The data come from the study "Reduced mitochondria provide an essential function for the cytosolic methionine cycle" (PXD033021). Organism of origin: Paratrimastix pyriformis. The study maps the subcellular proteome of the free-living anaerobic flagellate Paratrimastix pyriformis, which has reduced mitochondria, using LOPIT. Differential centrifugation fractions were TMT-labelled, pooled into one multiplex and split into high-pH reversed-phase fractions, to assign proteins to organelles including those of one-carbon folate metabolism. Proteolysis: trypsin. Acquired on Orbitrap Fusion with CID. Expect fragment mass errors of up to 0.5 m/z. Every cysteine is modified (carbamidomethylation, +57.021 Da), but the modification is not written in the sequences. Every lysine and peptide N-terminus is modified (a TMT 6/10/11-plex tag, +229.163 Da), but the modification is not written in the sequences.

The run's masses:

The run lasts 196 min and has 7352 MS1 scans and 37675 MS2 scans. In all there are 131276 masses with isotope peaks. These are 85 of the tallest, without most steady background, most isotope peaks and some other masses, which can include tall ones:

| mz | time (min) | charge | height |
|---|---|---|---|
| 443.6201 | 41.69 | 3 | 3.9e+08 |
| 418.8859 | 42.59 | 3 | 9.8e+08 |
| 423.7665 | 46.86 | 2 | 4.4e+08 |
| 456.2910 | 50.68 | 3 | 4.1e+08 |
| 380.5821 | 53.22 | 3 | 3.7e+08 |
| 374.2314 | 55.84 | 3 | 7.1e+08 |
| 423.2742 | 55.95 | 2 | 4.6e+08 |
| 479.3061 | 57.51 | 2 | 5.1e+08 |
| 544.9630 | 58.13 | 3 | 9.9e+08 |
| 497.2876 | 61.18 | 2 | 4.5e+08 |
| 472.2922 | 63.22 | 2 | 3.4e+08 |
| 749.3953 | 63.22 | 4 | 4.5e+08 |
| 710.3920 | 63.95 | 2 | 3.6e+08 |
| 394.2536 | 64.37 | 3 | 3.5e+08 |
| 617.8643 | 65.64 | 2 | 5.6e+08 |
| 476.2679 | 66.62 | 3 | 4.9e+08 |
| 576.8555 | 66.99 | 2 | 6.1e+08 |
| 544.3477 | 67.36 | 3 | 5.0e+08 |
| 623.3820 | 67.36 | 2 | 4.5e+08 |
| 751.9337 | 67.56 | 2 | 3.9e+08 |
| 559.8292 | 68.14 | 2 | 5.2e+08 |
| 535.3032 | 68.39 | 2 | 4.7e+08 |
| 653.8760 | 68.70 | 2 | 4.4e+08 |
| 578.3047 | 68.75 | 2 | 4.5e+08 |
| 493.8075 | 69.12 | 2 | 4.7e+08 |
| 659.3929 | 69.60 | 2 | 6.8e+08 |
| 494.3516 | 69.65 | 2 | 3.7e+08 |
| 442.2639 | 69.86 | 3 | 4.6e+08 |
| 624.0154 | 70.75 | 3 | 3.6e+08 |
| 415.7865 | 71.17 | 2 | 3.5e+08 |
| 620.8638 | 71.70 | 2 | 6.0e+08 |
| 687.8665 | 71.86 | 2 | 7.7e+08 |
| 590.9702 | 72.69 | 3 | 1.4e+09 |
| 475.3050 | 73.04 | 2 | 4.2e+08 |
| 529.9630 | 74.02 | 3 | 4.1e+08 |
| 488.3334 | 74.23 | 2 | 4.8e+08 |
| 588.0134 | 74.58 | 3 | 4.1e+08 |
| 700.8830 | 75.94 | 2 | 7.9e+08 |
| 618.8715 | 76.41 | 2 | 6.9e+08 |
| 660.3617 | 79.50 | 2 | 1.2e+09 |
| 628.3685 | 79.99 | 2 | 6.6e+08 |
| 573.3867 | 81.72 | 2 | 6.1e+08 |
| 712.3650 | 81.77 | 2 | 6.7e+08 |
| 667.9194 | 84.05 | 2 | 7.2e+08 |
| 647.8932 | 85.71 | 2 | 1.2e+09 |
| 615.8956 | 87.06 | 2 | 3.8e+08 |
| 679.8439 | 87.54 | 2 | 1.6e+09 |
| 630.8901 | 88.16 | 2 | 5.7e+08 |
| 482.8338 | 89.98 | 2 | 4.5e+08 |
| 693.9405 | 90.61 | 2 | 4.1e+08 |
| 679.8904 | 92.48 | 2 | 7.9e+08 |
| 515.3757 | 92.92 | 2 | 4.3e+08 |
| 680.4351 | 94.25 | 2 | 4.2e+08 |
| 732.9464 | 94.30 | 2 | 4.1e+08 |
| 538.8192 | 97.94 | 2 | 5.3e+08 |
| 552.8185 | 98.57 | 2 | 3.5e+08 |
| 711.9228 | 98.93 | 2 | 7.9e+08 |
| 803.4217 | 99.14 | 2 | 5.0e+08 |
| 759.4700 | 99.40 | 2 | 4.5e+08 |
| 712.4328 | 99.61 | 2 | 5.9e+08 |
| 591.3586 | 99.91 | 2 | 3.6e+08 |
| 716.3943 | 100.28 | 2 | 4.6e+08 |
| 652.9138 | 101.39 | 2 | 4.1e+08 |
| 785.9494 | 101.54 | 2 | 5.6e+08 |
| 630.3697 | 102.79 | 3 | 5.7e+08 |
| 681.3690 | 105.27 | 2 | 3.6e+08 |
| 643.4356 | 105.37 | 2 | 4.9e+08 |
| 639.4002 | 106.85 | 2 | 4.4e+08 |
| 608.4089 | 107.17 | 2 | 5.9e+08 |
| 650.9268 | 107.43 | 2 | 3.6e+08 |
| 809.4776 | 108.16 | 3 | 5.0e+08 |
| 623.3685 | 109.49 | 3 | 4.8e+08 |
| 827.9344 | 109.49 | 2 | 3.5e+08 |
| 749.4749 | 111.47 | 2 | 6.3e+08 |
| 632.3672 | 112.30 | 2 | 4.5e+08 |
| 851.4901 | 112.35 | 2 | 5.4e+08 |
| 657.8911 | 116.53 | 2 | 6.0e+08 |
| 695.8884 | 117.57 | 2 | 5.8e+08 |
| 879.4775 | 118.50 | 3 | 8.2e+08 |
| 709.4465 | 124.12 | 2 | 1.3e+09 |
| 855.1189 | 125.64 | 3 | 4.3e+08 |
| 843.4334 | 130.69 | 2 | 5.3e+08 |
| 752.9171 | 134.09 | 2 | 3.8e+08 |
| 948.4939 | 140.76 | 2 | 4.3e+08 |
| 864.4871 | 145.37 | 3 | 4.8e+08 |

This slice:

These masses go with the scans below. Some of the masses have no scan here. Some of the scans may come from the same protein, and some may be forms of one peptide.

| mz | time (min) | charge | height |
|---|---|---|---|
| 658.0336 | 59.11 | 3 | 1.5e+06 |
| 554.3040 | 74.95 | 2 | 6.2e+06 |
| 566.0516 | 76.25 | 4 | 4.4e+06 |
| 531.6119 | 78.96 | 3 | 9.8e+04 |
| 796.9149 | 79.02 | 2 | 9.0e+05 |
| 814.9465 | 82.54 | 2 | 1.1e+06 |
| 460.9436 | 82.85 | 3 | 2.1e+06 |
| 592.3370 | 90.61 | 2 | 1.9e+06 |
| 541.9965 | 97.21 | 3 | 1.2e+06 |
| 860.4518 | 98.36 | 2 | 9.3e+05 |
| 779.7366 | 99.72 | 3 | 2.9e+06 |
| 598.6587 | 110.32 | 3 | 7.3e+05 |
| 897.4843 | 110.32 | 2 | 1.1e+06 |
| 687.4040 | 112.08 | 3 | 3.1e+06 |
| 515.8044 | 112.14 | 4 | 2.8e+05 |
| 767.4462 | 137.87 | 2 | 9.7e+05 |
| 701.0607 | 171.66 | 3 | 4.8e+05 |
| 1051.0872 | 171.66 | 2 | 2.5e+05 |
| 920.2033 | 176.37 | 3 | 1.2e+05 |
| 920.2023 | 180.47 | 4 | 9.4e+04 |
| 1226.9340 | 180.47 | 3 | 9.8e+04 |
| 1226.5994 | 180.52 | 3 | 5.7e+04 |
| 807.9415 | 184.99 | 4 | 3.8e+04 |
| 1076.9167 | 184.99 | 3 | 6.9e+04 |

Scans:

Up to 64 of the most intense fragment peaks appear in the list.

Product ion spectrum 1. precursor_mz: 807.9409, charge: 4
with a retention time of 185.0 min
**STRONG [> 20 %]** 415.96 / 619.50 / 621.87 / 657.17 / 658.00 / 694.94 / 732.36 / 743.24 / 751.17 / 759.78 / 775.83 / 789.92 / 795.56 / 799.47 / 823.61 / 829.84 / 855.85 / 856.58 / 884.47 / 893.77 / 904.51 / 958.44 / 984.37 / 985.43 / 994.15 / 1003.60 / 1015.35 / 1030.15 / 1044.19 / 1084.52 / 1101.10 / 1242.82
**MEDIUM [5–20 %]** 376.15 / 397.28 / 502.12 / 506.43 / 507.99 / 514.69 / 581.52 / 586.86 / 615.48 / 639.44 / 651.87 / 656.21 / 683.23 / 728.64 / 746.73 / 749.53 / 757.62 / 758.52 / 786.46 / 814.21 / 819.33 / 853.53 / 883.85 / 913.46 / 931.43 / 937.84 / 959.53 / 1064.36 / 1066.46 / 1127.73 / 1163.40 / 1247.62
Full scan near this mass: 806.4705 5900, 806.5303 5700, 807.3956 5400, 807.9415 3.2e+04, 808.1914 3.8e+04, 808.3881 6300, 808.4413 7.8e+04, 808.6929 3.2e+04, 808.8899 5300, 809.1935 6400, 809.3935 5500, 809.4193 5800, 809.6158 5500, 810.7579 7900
Peak annotations: y5 = 619.50; y6 = 732.36; y8 = 904.51; y9 = 1003.60; y14^2 = 759.78; y18^2 = 958.44; y19^2 = 994.15; b4 = 615.48; b5 = 728.64; b10 = 1242.82; b14^2 = 799.47; b21^2 = 1163.40; b2-H2O = 397.28
First choice: ANTVLTSLNVAGNLITDEGIVN(deam)GLAEMLR
Posterior probability: 85%
From: Leucine-rich repeat-containing protein 16 (PAPYR_6474, A0ABQ8UF81)

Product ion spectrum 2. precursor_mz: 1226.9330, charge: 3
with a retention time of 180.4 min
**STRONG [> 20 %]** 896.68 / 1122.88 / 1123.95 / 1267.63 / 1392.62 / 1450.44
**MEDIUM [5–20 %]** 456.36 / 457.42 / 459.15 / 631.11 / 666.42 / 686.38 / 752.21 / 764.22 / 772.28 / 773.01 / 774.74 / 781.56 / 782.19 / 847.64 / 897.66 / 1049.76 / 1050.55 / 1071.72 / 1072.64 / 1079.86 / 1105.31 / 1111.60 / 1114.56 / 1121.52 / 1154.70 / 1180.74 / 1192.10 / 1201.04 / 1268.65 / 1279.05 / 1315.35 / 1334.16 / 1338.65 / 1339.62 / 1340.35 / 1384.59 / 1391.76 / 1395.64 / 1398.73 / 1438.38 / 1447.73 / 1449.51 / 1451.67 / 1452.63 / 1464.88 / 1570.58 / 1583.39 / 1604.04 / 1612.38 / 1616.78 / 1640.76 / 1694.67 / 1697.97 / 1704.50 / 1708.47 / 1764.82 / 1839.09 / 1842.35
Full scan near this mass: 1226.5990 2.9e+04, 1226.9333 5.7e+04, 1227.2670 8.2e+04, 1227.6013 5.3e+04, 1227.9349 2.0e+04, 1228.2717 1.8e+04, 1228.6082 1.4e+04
Peak annotations: y6 = 772.28; y8 = 1049.76; y9 = 1180.74; y10 = 1267.63; y11 = 1338.65; y17^2 = 1050.55; y25^2 = 1391.76; y26^2 = 1449.51; b2 = 456.36; b4 = 666.42; b5 = 781.56; b6 = 896.68; b8 = 1122.88; b12 = 1464.88; b16 = 1839.09; b19^2 = 1114.56; b23^2 = 1315.35; b27^2 = 1604.04; y24-H2O^2 = 1334.16; b19-H2O^2 = 1105.31; y23^2 or b10 = 1279.05; b2 M+1 = 457.42; b6 M+1 = 897.66; y10 M+1 = 1268.65; y11 M+1 = 1339.62
First choice: LLPIDDPEVGADGGFIEQMLASMNYYHAEPR via the M+1 peak
Posterior probability: 70%
Alternatives: LLPIDDPEVGADGGFIEQ(deam)MLASMNYYHAEPR, 15%; LLPIDDPEVGADGGFIEQMLASMN(deam)YYHAEPR, 10%
Deamidation and a 13C precursor both add about 1 Da.
From: Leucine-rich repeat-containing protein 16 (PAPYR_6474, A0ABQ8UF81)

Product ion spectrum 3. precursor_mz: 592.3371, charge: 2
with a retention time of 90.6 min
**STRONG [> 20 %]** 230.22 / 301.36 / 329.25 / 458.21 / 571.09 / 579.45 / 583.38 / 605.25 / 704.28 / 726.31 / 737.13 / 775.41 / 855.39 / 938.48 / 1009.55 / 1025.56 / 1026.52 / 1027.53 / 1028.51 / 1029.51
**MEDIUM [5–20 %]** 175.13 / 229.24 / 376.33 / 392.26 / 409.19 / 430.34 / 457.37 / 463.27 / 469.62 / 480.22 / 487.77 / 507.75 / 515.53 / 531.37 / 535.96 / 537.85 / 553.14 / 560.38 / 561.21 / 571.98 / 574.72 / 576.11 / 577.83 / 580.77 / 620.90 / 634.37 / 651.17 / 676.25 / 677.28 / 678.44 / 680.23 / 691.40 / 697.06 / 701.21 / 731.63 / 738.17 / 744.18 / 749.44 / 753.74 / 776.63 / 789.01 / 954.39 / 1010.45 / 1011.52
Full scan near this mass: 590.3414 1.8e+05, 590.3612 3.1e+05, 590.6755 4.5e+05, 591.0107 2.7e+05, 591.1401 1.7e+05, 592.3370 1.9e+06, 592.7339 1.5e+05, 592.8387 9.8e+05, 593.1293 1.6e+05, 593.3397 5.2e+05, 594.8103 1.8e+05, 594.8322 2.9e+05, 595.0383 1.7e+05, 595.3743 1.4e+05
Peak annotations: y1 = 175.13; y3 = 409.19; y4 = 480.22; y6 = 726.31; y7 = 855.39; b1 = 329.25; b2 = 458.21; b3 = 605.25; b4 = 704.28; b5 = 775.41; b6 = 938.48; b7 = 1009.55; y4-NH3 = 463.27; a2 = 430.34; precursor-H2O^2 = 583.38; b7 M+1 = 1010.45
First choice: VEFVAYAR
Posterior probability: 99%
From: Leucine-rich repeat-containing protein 16 (PAPYR_6474, A0ABQ8UF81)

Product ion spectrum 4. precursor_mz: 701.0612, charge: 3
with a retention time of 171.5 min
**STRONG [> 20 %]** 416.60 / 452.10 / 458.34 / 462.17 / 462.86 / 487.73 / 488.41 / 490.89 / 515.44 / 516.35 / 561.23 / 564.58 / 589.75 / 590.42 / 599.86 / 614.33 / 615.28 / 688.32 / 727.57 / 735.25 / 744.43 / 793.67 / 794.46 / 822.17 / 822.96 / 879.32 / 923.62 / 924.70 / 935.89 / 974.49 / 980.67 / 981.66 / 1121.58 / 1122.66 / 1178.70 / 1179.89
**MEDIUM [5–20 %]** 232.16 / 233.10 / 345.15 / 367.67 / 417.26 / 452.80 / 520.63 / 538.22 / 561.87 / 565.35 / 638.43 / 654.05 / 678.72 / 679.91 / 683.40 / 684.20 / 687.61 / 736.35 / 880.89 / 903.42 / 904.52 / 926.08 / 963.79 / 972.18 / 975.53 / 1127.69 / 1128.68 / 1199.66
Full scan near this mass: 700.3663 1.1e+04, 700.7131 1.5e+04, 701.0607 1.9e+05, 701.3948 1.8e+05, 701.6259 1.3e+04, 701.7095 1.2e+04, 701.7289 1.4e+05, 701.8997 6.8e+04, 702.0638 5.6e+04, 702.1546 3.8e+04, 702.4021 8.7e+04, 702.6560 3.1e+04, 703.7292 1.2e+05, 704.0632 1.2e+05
Peak annotations: y2 = 232.16; y3 = 345.15; y4 = 458.34; y5 = 515.44; y6 = 614.33; y7 = 727.57; y9 = 923.62; y10 = 980.67; y10^2 = 490.89; y11 = 1127.69; y11^2 = 564.58; y12^2 = 599.86; y14^2 = 684.20; b6 = 903.42; b7 = 974.49; b8 = 1121.58; b9 = 1178.70; b9^2 = 589.75; b10^2 = 638.43; b11^2 = 688.32; b12^2 = 744.43; b15^2 = 879.32; b16^2 = 935.89; b4 or b12-H2O^2 = 735.25; y5 M+1 = 516.35; y9 M+1 = 924.70; b7 M+1 = 975.53; y10 M+1 = 981.66
First choice: FDQDPAAFGPVLVGLLGR
Posterior probability: 99%
From: Leucine-rich repeat-containing protein 16 (PAPYR_6474, A0ABQ8UF81)

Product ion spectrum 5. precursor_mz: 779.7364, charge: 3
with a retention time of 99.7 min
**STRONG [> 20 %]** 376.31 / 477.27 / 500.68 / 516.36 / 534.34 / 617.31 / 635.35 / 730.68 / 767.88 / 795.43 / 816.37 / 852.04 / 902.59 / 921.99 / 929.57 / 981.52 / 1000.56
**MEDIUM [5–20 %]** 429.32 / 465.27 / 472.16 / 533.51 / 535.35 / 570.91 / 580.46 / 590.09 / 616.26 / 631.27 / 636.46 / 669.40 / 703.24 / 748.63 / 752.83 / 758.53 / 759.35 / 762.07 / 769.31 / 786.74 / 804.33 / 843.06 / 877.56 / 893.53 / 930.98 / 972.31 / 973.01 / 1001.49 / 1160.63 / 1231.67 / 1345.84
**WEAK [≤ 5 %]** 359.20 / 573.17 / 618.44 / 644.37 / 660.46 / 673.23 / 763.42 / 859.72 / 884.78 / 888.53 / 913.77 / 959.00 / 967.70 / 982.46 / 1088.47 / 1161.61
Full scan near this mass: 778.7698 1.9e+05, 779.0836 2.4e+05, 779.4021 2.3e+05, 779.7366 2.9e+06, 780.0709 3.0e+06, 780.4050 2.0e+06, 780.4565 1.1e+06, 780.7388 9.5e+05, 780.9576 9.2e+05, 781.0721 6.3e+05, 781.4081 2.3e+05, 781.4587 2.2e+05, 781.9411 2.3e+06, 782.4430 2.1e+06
Peak annotations: y1 = 376.31; y2 = 477.27; y3 = 534.34; y4 = 635.35; y5 = 748.63; y6 = 877.56; y10^2 = 669.40; b2 = 429.32; b4 = 631.27; b6 = 816.37; b7 = 929.57; b7^2 = 465.27; b8 = 1000.56; b9 = 1160.63; b10 = 1231.67; b10^2 = 616.26; b11 = 1345.84; b13^2 = 795.43; b14^2 = 852.04; b15^2 = 902.59; b16^2 = 930.98; b17^2 = 981.52; y1-NH3 = 359.20; y3-H2O = 516.36; y4-H2O = 617.31; b14-H2O^2 = 843.06; b15-H2O^2 = 893.53; b16-H2O^2 = 921.99; b12^2 or y5-H2O = 730.68; y3 M+1 = 535.35; y4 M+1 = 636.46; b8 M+1 = 1001.49; b9 M+1 = 1161.61
First choice: AQAMGQLACANDELTGTK
Posterior probability: 99%
From: E3 ubiquitin-protein ligase HECTD1 (PAPYR_7289, A0ABQ8UFU3)

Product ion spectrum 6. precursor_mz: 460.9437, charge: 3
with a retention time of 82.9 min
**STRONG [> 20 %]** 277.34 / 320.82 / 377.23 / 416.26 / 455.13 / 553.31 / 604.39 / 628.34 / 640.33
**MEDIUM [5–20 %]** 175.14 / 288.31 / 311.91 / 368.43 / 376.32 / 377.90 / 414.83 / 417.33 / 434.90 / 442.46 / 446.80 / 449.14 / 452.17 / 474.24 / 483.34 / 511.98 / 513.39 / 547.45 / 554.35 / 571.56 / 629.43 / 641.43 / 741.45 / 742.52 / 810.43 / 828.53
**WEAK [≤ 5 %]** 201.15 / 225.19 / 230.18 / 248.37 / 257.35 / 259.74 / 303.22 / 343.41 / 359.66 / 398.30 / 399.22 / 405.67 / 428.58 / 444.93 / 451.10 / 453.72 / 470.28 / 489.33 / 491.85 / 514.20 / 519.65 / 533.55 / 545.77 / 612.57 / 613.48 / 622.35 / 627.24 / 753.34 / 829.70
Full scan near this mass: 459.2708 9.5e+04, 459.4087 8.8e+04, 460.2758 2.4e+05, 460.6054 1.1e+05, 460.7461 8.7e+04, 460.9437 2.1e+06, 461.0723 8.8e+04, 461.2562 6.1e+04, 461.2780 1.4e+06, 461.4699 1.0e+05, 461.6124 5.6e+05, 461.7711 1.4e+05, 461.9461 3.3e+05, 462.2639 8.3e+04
Peak annotations: y1 = 175.14; y2 = 288.31; y3 = 416.26; y4 = 553.31; y4^2 = 277.34; y5 = 640.33; y5^2 = 320.82; y6 = 753.34; y6^2 = 377.23; y7^2 = 434.90; y8^2 = 470.28; b2 = 442.46; b3 = 513.39; b4 = 628.34; b5 = 741.45; b6 = 828.53; b7^2 = 483.34; b8^2 = 547.45; y3-H2O = 398.30; y6-H2O^2 = 368.43; precursor-H2O^3 = 455.13; y3 M+1 = 417.33; b3 M+1 = 514.20; y4 M+1 = 554.35; b4 M+1 = 629.43; y5 M+1 = 641.43; b5 M+1 = 742.52; b6 M+1 = 829.70
First choice: LVADLSHQIR
Posterior probability: 99%
From: Lebercilin domain-containing protein (PAPYR_10270, A0ABQ8UAK1)

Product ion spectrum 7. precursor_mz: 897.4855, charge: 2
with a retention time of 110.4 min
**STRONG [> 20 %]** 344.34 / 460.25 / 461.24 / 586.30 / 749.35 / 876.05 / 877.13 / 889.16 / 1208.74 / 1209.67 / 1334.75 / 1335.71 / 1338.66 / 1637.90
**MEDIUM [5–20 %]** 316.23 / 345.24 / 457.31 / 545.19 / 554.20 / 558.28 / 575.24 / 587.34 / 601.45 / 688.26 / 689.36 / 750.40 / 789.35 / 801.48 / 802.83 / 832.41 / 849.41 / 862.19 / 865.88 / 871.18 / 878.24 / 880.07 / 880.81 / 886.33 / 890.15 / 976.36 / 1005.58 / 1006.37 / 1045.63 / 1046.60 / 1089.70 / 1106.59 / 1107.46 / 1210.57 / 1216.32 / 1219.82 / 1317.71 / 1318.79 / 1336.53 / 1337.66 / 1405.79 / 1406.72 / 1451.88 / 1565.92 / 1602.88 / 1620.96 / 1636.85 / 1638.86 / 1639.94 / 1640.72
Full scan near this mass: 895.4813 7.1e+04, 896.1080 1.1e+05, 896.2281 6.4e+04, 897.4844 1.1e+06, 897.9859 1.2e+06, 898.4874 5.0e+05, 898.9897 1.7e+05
Peak annotations: y4 = 460.25; y5 = 575.24; y6 = 688.26; y7 = 789.35; y9 = 1045.63; y10 = 1208.74; y11 = 1337.66; b1 = 344.34; b2 = 457.31; b3 = 586.30; b4 = 749.35; b5 = 877.13; b6 = 1005.58; b7 = 1106.59; b8 = 1219.82; b9 = 1334.75; b10 = 1405.79; b9-NH3 = 1317.71; b12-NH3 = 1602.88; a1 = 316.23; a5 = 849.41; a3 or y5-NH3 = 558.28; y4 M+1 = 461.24; b3 M+1 = 587.34; b5 M+1 = 878.24
First choice: NLEYQQTLDALTR
Posterior probability: 99%
From: Lebercilin domain-containing protein (PAPYR_10270, A0ABQ8UAK1)

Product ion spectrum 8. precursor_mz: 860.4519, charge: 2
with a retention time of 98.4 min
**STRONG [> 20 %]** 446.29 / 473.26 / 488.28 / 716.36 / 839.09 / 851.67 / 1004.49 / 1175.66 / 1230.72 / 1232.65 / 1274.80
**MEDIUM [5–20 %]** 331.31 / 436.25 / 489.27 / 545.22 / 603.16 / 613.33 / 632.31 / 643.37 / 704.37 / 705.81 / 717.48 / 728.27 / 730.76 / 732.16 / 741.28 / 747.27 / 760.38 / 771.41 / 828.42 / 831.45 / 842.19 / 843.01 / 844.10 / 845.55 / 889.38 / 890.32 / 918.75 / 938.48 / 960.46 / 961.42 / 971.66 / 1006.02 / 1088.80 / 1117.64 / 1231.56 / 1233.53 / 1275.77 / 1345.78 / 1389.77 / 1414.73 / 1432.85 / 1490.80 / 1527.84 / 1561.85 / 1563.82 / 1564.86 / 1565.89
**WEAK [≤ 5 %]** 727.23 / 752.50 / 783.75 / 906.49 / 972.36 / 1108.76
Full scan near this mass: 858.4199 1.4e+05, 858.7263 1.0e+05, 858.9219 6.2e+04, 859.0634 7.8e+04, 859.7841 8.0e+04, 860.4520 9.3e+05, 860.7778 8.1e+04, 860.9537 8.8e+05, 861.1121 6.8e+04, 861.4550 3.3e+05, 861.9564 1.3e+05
Peak annotations: y4 = 488.28; y5 = 603.16; y6 = 716.36; y7 = 831.45; y8 = 960.46; y9 = 1088.80; y10 = 1175.66; y11 = 1274.80; y12 = 1389.77; b1 = 331.31; b2 = 446.29; b3 = 545.22; b4 = 632.31; b5 = 760.38; b6 = 889.38; b7 = 1004.49; b8 = 1117.64; b9 = 1232.65; b10 = 1345.78; b11 = 1432.85; b11-H2O = 1414.73; b12-H2O = 1527.84; precursor-H2O^2 = 851.67; y4 M+1 = 489.27; y6 M+1 = 717.48; b6 M+1 = 890.32; b9 M+1 = 1233.53; y11 M+1 = 1275.77
First choice: TDVSQEDIDLSIR
Posterior probability: 99%
From: NAD-dependent protein deacetylase sirtuin-1 (PAPYR_10363, A0ABQ8U686)

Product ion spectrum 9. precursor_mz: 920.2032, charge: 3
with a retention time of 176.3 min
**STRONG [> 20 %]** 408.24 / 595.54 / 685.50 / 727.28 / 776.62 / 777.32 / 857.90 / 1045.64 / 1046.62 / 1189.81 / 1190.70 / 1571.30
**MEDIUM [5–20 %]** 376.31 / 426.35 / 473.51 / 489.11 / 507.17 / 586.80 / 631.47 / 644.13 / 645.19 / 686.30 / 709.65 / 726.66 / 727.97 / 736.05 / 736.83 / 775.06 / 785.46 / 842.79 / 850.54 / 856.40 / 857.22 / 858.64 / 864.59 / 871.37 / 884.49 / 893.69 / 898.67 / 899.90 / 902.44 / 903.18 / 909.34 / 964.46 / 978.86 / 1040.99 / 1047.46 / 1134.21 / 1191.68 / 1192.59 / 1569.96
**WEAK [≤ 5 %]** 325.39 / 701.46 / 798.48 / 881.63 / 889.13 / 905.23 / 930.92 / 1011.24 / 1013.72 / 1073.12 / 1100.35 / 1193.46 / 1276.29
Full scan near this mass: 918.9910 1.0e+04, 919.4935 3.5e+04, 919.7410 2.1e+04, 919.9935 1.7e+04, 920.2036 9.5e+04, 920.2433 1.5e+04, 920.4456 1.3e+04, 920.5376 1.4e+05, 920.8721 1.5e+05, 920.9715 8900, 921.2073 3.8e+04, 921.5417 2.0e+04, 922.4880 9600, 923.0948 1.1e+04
Peak annotations: y1 = 376.31; y5 = 864.59; y8 = 1189.81; y8^2 = 595.54; y13^2 = 857.90; b7 = 1045.64; b10^2 = 685.50; b11^2 = 736.05; b12 = 1569.96; b19^2 = 1192.59; b2-H2O = 426.35; b6-NH3 = 881.63; b11-H2O^2 = 727.28; b12-H2O^2 = 776.62; b6 or b14^2 = 898.67; b7 M+1 = 1046.62; y8 M+1 = 1190.70
First choice: TLNLNLFPNLTVPEVQGW(kyn)LK
Posterior probability: 40%
From: Leucine-rich repeat-containing protein 16 (PAPYR_6474, A0ABQ8UF81), if the peptide is right

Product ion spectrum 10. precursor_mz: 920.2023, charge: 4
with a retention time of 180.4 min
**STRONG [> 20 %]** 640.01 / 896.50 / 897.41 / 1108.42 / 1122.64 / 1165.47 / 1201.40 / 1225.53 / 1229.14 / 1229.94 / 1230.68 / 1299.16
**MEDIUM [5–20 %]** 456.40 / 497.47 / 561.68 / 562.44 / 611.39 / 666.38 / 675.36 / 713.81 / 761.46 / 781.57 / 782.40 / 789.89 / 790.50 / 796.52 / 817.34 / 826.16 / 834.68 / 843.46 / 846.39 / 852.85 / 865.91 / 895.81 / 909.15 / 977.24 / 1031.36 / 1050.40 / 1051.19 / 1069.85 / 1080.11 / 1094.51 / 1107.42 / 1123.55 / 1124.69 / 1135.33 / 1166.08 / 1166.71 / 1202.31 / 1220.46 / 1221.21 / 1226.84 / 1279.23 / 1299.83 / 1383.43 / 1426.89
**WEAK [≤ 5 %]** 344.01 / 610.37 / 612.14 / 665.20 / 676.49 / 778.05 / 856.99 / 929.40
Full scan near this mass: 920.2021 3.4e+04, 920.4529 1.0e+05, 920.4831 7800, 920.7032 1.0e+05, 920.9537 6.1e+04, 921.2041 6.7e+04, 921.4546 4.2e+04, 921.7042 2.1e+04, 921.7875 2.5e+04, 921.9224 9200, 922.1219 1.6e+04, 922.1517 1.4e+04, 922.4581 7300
Peak annotations: y16^2 = 977.24; y17^2 = 1050.40; y19^2 = 1107.42; y20^2 = 1165.47; y22^2 = 1229.14; y23^3 = 852.85; y24^3 = 895.81; b2 = 456.40; b4 = 666.38; b5 = 781.57; b6 = 896.50; b7^2 = 497.47; b8 = 1122.64; b9^2 = 611.39; b10^2 = 640.01; b13^2 = 761.46; b6 M+1 = 897.41; b8 M+1 = 1123.55
First choice: LLPIDDPEVGADGGFIEQMLASMNYYHAEPR
Posterior probability: 90%
From: Leucine-rich repeat-containing protein 16 (PAPYR_6474, A0ABQ8UF81)

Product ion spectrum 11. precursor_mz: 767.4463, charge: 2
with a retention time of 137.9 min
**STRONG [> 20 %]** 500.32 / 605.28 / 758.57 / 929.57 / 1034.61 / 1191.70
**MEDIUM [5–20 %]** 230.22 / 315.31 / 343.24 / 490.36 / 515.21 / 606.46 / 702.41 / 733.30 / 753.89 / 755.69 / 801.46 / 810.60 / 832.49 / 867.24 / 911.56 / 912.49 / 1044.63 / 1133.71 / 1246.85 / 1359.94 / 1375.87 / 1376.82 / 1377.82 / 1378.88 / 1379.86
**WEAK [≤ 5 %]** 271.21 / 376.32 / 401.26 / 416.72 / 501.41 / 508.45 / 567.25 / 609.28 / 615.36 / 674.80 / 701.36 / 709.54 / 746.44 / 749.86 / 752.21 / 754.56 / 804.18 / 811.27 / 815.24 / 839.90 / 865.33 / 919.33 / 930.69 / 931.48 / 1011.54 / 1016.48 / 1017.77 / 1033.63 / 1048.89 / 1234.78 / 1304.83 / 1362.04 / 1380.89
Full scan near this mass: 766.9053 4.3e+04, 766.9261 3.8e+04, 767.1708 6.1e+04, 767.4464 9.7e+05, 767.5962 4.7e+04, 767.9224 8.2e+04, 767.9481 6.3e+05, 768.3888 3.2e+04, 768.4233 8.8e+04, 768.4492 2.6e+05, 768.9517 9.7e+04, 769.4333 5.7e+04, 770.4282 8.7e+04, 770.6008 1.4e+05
Peak annotations: y4 = 500.32; y5 = 615.36; y6 = 702.41; y7 = 801.46; y8 = 929.57; y9 = 1044.63; y10 = 1191.70; b1 = 343.24; b2 = 490.36; b3 = 605.28; b4 = 733.30; b5 = 832.49; b7 = 1034.61; b8 = 1133.71; b9 = 1246.85; b10 = 1359.94; y2-NH3 = 271.21; y8-H2O = 911.56; y8-NH3 = 912.49; b7-H2O = 1016.48; a1 = 315.31; precursor-H2O^2 = 758.57; y4 M+1 = 501.41; b3 M+1 = 606.46; y8 M+1 = 930.69
First choice: LFDQVSDVILR
Posterior probability: 99%
From: N-acetyltransferase domain-containing protein (PAPYR_4448, A0ABQ8UNU0)

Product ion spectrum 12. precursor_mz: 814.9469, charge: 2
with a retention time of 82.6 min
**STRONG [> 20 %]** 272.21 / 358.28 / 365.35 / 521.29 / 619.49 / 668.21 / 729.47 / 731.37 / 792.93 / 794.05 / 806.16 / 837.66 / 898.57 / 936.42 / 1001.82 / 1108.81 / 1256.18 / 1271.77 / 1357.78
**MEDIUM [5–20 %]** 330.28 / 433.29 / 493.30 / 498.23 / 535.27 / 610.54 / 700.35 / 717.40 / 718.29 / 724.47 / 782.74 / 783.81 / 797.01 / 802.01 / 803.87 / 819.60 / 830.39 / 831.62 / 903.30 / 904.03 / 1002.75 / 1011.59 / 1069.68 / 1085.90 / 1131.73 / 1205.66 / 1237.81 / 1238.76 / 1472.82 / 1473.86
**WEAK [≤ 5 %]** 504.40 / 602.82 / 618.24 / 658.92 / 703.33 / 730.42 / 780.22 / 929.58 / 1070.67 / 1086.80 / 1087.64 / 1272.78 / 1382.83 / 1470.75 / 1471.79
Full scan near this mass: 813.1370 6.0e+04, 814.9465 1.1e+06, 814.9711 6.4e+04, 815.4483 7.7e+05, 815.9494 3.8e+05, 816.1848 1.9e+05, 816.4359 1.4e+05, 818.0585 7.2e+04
Peak annotations: y2 = 272.21; y4 = 498.23; y6 = 700.35; y8 = 898.57; y9 = 1011.59; y10 = 1108.81; y11 = 1271.77; b1 = 358.28; b2 = 521.29; b4 = 731.37; b6 = 929.58; b8 = 1131.73; b10 = 1357.78; b2-NH3 = 504.40; a1 = 330.28; a2 = 493.30; precursor-H2O^2 = 806.16; y11 M+1 = 1272.78
First choice: QYPLPTTTPEPR
Posterior probability: 99%
From: NAD-dependent protein deacetylase sirtuin-1 (PAPYR_10363, A0ABQ8U686)

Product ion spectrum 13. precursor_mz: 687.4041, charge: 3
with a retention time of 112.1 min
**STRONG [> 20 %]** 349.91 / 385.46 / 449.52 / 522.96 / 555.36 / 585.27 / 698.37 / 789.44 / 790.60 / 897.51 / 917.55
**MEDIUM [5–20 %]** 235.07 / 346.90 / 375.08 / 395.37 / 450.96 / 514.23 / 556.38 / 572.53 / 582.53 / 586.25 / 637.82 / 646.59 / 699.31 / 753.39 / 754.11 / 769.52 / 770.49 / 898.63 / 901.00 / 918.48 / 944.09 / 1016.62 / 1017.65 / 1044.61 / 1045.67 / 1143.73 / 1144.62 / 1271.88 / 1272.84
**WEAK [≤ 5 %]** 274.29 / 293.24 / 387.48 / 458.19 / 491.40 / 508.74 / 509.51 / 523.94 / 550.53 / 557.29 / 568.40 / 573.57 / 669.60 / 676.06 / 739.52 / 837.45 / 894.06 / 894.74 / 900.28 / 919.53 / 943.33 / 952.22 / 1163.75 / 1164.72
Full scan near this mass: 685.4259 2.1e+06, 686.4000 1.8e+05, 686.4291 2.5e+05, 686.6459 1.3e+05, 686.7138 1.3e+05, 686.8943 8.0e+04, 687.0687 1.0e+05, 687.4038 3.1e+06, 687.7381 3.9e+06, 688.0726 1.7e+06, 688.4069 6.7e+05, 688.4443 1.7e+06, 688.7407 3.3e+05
Peak annotations: y2 = 274.29; y4 = 458.19; y5 = 555.36; y6^2 = 346.90; y7 = 789.44; y7^2 = 395.37; y8 = 917.55; y9 = 1016.62; y9^2 = 508.74; y10 = 1163.75; y10^2 = 582.53; y11^2 = 646.59; b3 = 514.23; b4 = 585.27; b5 = 698.37; b5^2 = 349.91; b6 = 769.52; b6^2 = 385.46; b7 = 897.51; b8 = 1044.61; b8^2 = 522.96; b9 = 1143.73; b9^2 = 572.53; b10 = 1271.88; b12^2 = 753.39; b14^2 = 837.45; b15^2 = 894.06; b4-NH3 = 568.40; b11-H2O^2 = 676.06; b7^2 or y12-NH3^3 = 449.52; y5 M+1 = 556.38; b4 M+1 = 586.25; b5 M+1 = 699.31; b6 M+1 = 770.49; y7 M+1 = 790.60; b7 M+1 = 898.63; y8 M+1 = 918.48; y9 M+1 = 1017.65; b8 M+1 = 1045.67; y10 M+1 = 1164.72; b10 M+1 = 1272.84
First choice: GVQALAQFVQPHPALVR
Posterior probability: 99%
From: Leucine-rich repeat-containing protein 16 (PAPYR_6474, A0ABQ8UF81)

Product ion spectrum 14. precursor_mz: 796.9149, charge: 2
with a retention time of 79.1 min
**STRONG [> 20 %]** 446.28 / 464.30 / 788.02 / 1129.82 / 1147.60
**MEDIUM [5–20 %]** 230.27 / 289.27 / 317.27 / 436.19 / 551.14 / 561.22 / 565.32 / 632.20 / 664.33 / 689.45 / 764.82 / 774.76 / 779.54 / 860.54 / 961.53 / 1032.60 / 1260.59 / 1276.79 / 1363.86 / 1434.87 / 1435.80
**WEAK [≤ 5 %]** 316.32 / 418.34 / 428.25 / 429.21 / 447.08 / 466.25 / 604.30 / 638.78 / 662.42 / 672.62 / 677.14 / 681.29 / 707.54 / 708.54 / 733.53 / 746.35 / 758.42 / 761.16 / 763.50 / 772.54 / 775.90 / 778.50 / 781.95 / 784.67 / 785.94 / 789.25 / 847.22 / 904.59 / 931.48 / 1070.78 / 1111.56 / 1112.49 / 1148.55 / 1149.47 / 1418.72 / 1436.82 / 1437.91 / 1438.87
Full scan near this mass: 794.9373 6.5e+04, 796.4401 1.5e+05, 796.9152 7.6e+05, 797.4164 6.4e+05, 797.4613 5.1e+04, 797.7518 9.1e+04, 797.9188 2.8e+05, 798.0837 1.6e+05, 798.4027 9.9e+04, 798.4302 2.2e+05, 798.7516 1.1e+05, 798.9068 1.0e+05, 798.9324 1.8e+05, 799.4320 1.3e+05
Peak annotations: y4 = 446.28; y6 = 662.42; y7 = 733.53; y9 = 904.59; y10 = 961.53; y12 = 1129.82; y12^2 = 565.32; y13 = 1276.79; b1 = 317.27; b2 = 464.30; b5 = 689.45; b6 = 746.35; b7 = 860.54; b8 = 931.48; b10 = 1147.60; b11 = 1260.59; b13 = 1418.72; y4-H2O = 428.25; y4-NH3 = 429.21; y12-H2O = 1111.56; a1 = 289.27; a2 = 436.19; precursor-H2O^2 = 788.02; b10 M+1 = 1148.55
First choice: SFPAGGNATDITGR
Posterior probability: 99%
From: E3 ubiquitin-protein ligase HECTD1 (PAPYR_7289, A0ABQ8UFU3)

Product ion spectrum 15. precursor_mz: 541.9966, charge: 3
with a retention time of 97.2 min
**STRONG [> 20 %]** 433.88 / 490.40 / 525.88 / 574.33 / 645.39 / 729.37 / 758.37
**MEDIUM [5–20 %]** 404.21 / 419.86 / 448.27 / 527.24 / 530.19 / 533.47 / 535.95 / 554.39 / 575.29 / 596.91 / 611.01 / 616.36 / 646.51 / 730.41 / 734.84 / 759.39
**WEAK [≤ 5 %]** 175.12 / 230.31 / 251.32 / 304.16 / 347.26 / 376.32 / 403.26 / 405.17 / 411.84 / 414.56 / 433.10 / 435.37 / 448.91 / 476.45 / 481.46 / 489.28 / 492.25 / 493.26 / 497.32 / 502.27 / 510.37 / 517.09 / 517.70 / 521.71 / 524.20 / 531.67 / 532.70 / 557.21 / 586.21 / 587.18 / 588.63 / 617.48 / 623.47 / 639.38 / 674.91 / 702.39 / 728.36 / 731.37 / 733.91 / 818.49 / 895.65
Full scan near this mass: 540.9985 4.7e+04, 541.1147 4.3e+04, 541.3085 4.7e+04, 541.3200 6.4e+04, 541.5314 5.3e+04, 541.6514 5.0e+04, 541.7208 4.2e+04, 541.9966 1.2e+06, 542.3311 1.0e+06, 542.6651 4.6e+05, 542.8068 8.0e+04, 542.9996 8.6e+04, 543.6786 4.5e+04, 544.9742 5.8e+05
Peak annotations: y4 = 404.21; y6 = 574.33; y7 = 645.39; y8 = 758.37; y9 = 895.65; y9^2 = 448.27; b4 = 616.36; b5 = 729.37; b6^2 = 433.88; b7^2 = 490.40; b8^2 = 525.88; b9^2 = 554.39; b10^2 = 611.01; b11^2 = 639.38; b12^2 = 674.91; b3-H2O = 527.24; precursor-H2O^3 = 535.95; y4 M+1 = 405.17; y6 M+1 = 575.29; b4 M+1 = 617.48; y7 M+1 = 646.51; b5 M+1 = 730.41; y8 M+1 = 759.39
First choice: TLTALHLAGLGATR
Posterior probability: 99%
From: Leucine-rich repeat-containing protein 16 (PAPYR_6474, A0ABQ8UF81)

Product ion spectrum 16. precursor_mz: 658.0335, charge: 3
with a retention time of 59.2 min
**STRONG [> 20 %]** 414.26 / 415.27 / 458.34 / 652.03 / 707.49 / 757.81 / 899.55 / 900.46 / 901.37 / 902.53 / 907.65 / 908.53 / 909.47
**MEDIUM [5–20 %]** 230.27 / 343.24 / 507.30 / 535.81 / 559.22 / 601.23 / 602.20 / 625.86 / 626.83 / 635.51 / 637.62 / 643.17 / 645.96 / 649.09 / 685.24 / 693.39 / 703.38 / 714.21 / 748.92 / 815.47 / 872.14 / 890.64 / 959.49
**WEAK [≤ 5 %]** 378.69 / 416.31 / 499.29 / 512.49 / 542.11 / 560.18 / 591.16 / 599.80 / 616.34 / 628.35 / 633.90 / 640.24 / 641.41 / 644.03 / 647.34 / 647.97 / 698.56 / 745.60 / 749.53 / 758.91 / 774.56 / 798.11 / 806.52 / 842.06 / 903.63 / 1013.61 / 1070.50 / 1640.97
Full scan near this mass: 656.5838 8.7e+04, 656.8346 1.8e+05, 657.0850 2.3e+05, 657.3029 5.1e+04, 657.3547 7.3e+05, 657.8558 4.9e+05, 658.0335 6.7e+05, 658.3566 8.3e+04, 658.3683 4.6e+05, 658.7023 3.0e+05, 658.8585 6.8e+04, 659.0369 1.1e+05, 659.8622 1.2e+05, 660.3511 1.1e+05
Peak annotations: y7 = 1013.61; y7^2 = 507.30; y8 = 1070.50; y8^2 = 535.81; y9^2 = 599.80; y10^2 = 635.51; y13^2 = 757.81; y14^2 = 815.47; b2 = 458.34; b4 = 616.34; b5 = 703.38; b6 = 774.56; b8 = 959.49; b13^2 = 842.06; b14^2 = 899.55; y13-H2O^2 = 748.92; b14-H2O^2 = 890.64; y5 or b3 = 559.22; y12^2 or b10^2 = 707.49; precursor-H2O^3 = 652.03
First choice: LDTGSAQGPKPTADR
Posterior probability: 99%
From: Lebercilin domain-containing protein (PAPYR_10270, A0ABQ8UAK1)

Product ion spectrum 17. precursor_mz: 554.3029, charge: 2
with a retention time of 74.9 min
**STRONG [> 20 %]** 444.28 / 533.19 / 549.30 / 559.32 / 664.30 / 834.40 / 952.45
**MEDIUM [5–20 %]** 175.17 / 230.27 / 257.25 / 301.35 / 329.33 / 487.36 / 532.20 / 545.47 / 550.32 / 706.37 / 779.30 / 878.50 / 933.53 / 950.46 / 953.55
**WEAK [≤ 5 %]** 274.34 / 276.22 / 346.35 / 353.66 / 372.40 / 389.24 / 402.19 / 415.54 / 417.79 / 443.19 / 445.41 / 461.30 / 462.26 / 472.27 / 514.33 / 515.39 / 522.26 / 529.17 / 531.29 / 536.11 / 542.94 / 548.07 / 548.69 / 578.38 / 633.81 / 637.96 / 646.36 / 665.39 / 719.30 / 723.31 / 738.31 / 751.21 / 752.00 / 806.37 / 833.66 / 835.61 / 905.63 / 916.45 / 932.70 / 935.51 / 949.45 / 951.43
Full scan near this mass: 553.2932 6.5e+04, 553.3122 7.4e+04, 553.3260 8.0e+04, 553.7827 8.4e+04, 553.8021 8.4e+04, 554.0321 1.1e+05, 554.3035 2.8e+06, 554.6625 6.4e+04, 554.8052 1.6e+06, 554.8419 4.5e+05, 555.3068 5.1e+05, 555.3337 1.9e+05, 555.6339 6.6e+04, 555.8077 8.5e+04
Peak annotations: y1 = 175.17; y2 = 274.34; y3 = 402.19; y4 = 549.30; y5 = 664.30; y6 = 779.30; b1 = 329.33; b2 = 444.28; b3 = 559.32; b4 = 706.37; b5 = 834.40; b6 = 933.53; y2-NH3 = 257.25; y5-H2O = 646.36; a1 = 301.35; precursor-H2O^2 = 545.47; b2 M+1 = 445.41; y4 M+1 = 550.32; y5 M+1 = 665.39
First choice: VDDFQVR
Posterior probability: 99%
From: Histone deacetylase complex subunit SAP18 (PAPYR_3402, A0ABQ8UQ20)

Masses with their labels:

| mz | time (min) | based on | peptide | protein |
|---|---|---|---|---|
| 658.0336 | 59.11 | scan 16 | LDTGSAQGPKPTADR | Lebercilin domain-containing protein (A0ABQ8UAK1) |
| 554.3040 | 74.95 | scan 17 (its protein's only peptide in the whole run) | VDDFQVR | Histone deacetylase complex subunit SAP18 (A0ABQ8UQ20) (rests on one peptide) |
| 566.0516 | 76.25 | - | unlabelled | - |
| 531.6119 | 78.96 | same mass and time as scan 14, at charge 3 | SFPAGGNATDITGR | E3 ubiquitin-protein ligase HECTD1 (A0ABQ8UFU3) |
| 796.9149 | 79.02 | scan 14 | SFPAGGNATDITGR | E3 ubiquitin-protein ligase HECTD1 (A0ABQ8UFU3) |
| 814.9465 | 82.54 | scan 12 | QYPLPTTTPEPR | NAD-dependent protein deacetylase sirtuin-1 (A0ABQ8U686) |
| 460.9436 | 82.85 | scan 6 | LVADLSHQIR | Lebercilin domain-containing protein (A0ABQ8UAK1) |
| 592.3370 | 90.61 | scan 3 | VEFVAYAR | Leucine-rich repeat-containing protein 16 (A0ABQ8UF81) |
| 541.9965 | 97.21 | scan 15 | TLTALHLAGLGATR | Leucine-rich repeat-containing protein 16 (A0ABQ8UF81) |
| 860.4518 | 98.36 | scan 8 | TDVSQEDIDLSIR | NAD-dependent protein deacetylase sirtuin-1 (A0ABQ8U686) |
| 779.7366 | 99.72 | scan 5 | AQAMGQLACANDELTGTK | E3 ubiquitin-protein ligase HECTD1 (A0ABQ8UFU3) |
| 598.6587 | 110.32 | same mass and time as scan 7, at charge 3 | NLEYQQTLDALTR | Lebercilin domain-containing protein (A0ABQ8UAK1) |
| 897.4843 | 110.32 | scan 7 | NLEYQQTLDALTR | Lebercilin domain-containing protein (A0ABQ8UAK1) |
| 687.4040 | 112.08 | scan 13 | GVQALAQFVQPHPALVR | Leucine-rich repeat-containing protein 16 (A0ABQ8UF81) |
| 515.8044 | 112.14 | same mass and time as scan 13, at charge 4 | GVQALAQFVQPHPALVR | Leucine-rich repeat-containing protein 16 (A0ABQ8UF81) |
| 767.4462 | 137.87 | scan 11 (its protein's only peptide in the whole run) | LFDQVSDVILR | N-acetyltransferase domain-containing protein (A0ABQ8UNU0) (rests on one peptide) |
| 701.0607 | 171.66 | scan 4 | FDQDPAAFGPVLVGLLGR | Leucine-rich repeat-containing protein 16 (A0ABQ8UF81) |
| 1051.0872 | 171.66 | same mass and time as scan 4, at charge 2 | FDQDPAAFGPVLVGLLGR | Leucine-rich repeat-containing protein 16 (A0ABQ8UF81) |
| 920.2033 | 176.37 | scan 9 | TLNLNLFPNLTVPEVQGW(kyn)LK (only a guess) | Leucine-rich repeat-containing protein 16 (A0ABQ8UF81), if the peptide is right |
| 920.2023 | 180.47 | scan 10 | LLPIDDPEVGADGGFIEQMLASMNYYHAEPR | Leucine-rich repeat-containing protein 16 (A0ABQ8UF81) |
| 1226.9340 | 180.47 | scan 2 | LLPIDDPEVGADGGFIEQMLASMNYYHAEPR via the M+1 peak (uncertain) | Leucine-rich repeat-containing protein 16 (A0ABQ8UF81) |
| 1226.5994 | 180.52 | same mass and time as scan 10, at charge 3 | LLPIDDPEVGADGGFIEQMLASMNYYHAEPR | Leucine-rich repeat-containing protein 16 (A0ABQ8UF81) |
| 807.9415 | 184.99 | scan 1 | ANTVLTSLNVAGNLITDEGIVN(deam)GLAEMLR | Leucine-rich repeat-containing protein 16 (A0ABQ8UF81) |
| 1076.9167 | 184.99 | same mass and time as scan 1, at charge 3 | ANTVLTSLNVAGNLITDEGIVN(deam)GLAEMLR | Leucine-rich repeat-containing protein 16 (A0ABQ8UF81) |

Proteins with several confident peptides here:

- Scans 1, 2, 3, 4, 10, 13 and 15: 6 peptides of Leucine-rich repeat-containing protein 16 (PAPYR_6474, A0ABQ8UF81). These scans cover residues 131-169, 232-245, 507-523, 548-576 and 947-964 of its 1009 residues. Scan 9 may belong here too.
- Scans 5 and 14: 2 peptides of E3 ubiquitin-protein ligase HECTD1 (PAPYR_7289, A0ABQ8UFU3). These scans cover residues 310-327 and 555-568 of its 698 residues.
- Scans 6, 7 and 16: 3 peptides of Lebercilin domain-containing protein (PAPYR_10270, A0ABQ8UAK1). These scans cover residues 118-145 and 192-201 of its 475 residues.
- Scans 8 and 12: 2 peptides of NAD-dependent protein deacetylase sirtuin-1 (PAPYR_10363, A0ABQ8U686). These scans cover residues 29-41 and 343-354 of its 444 residues.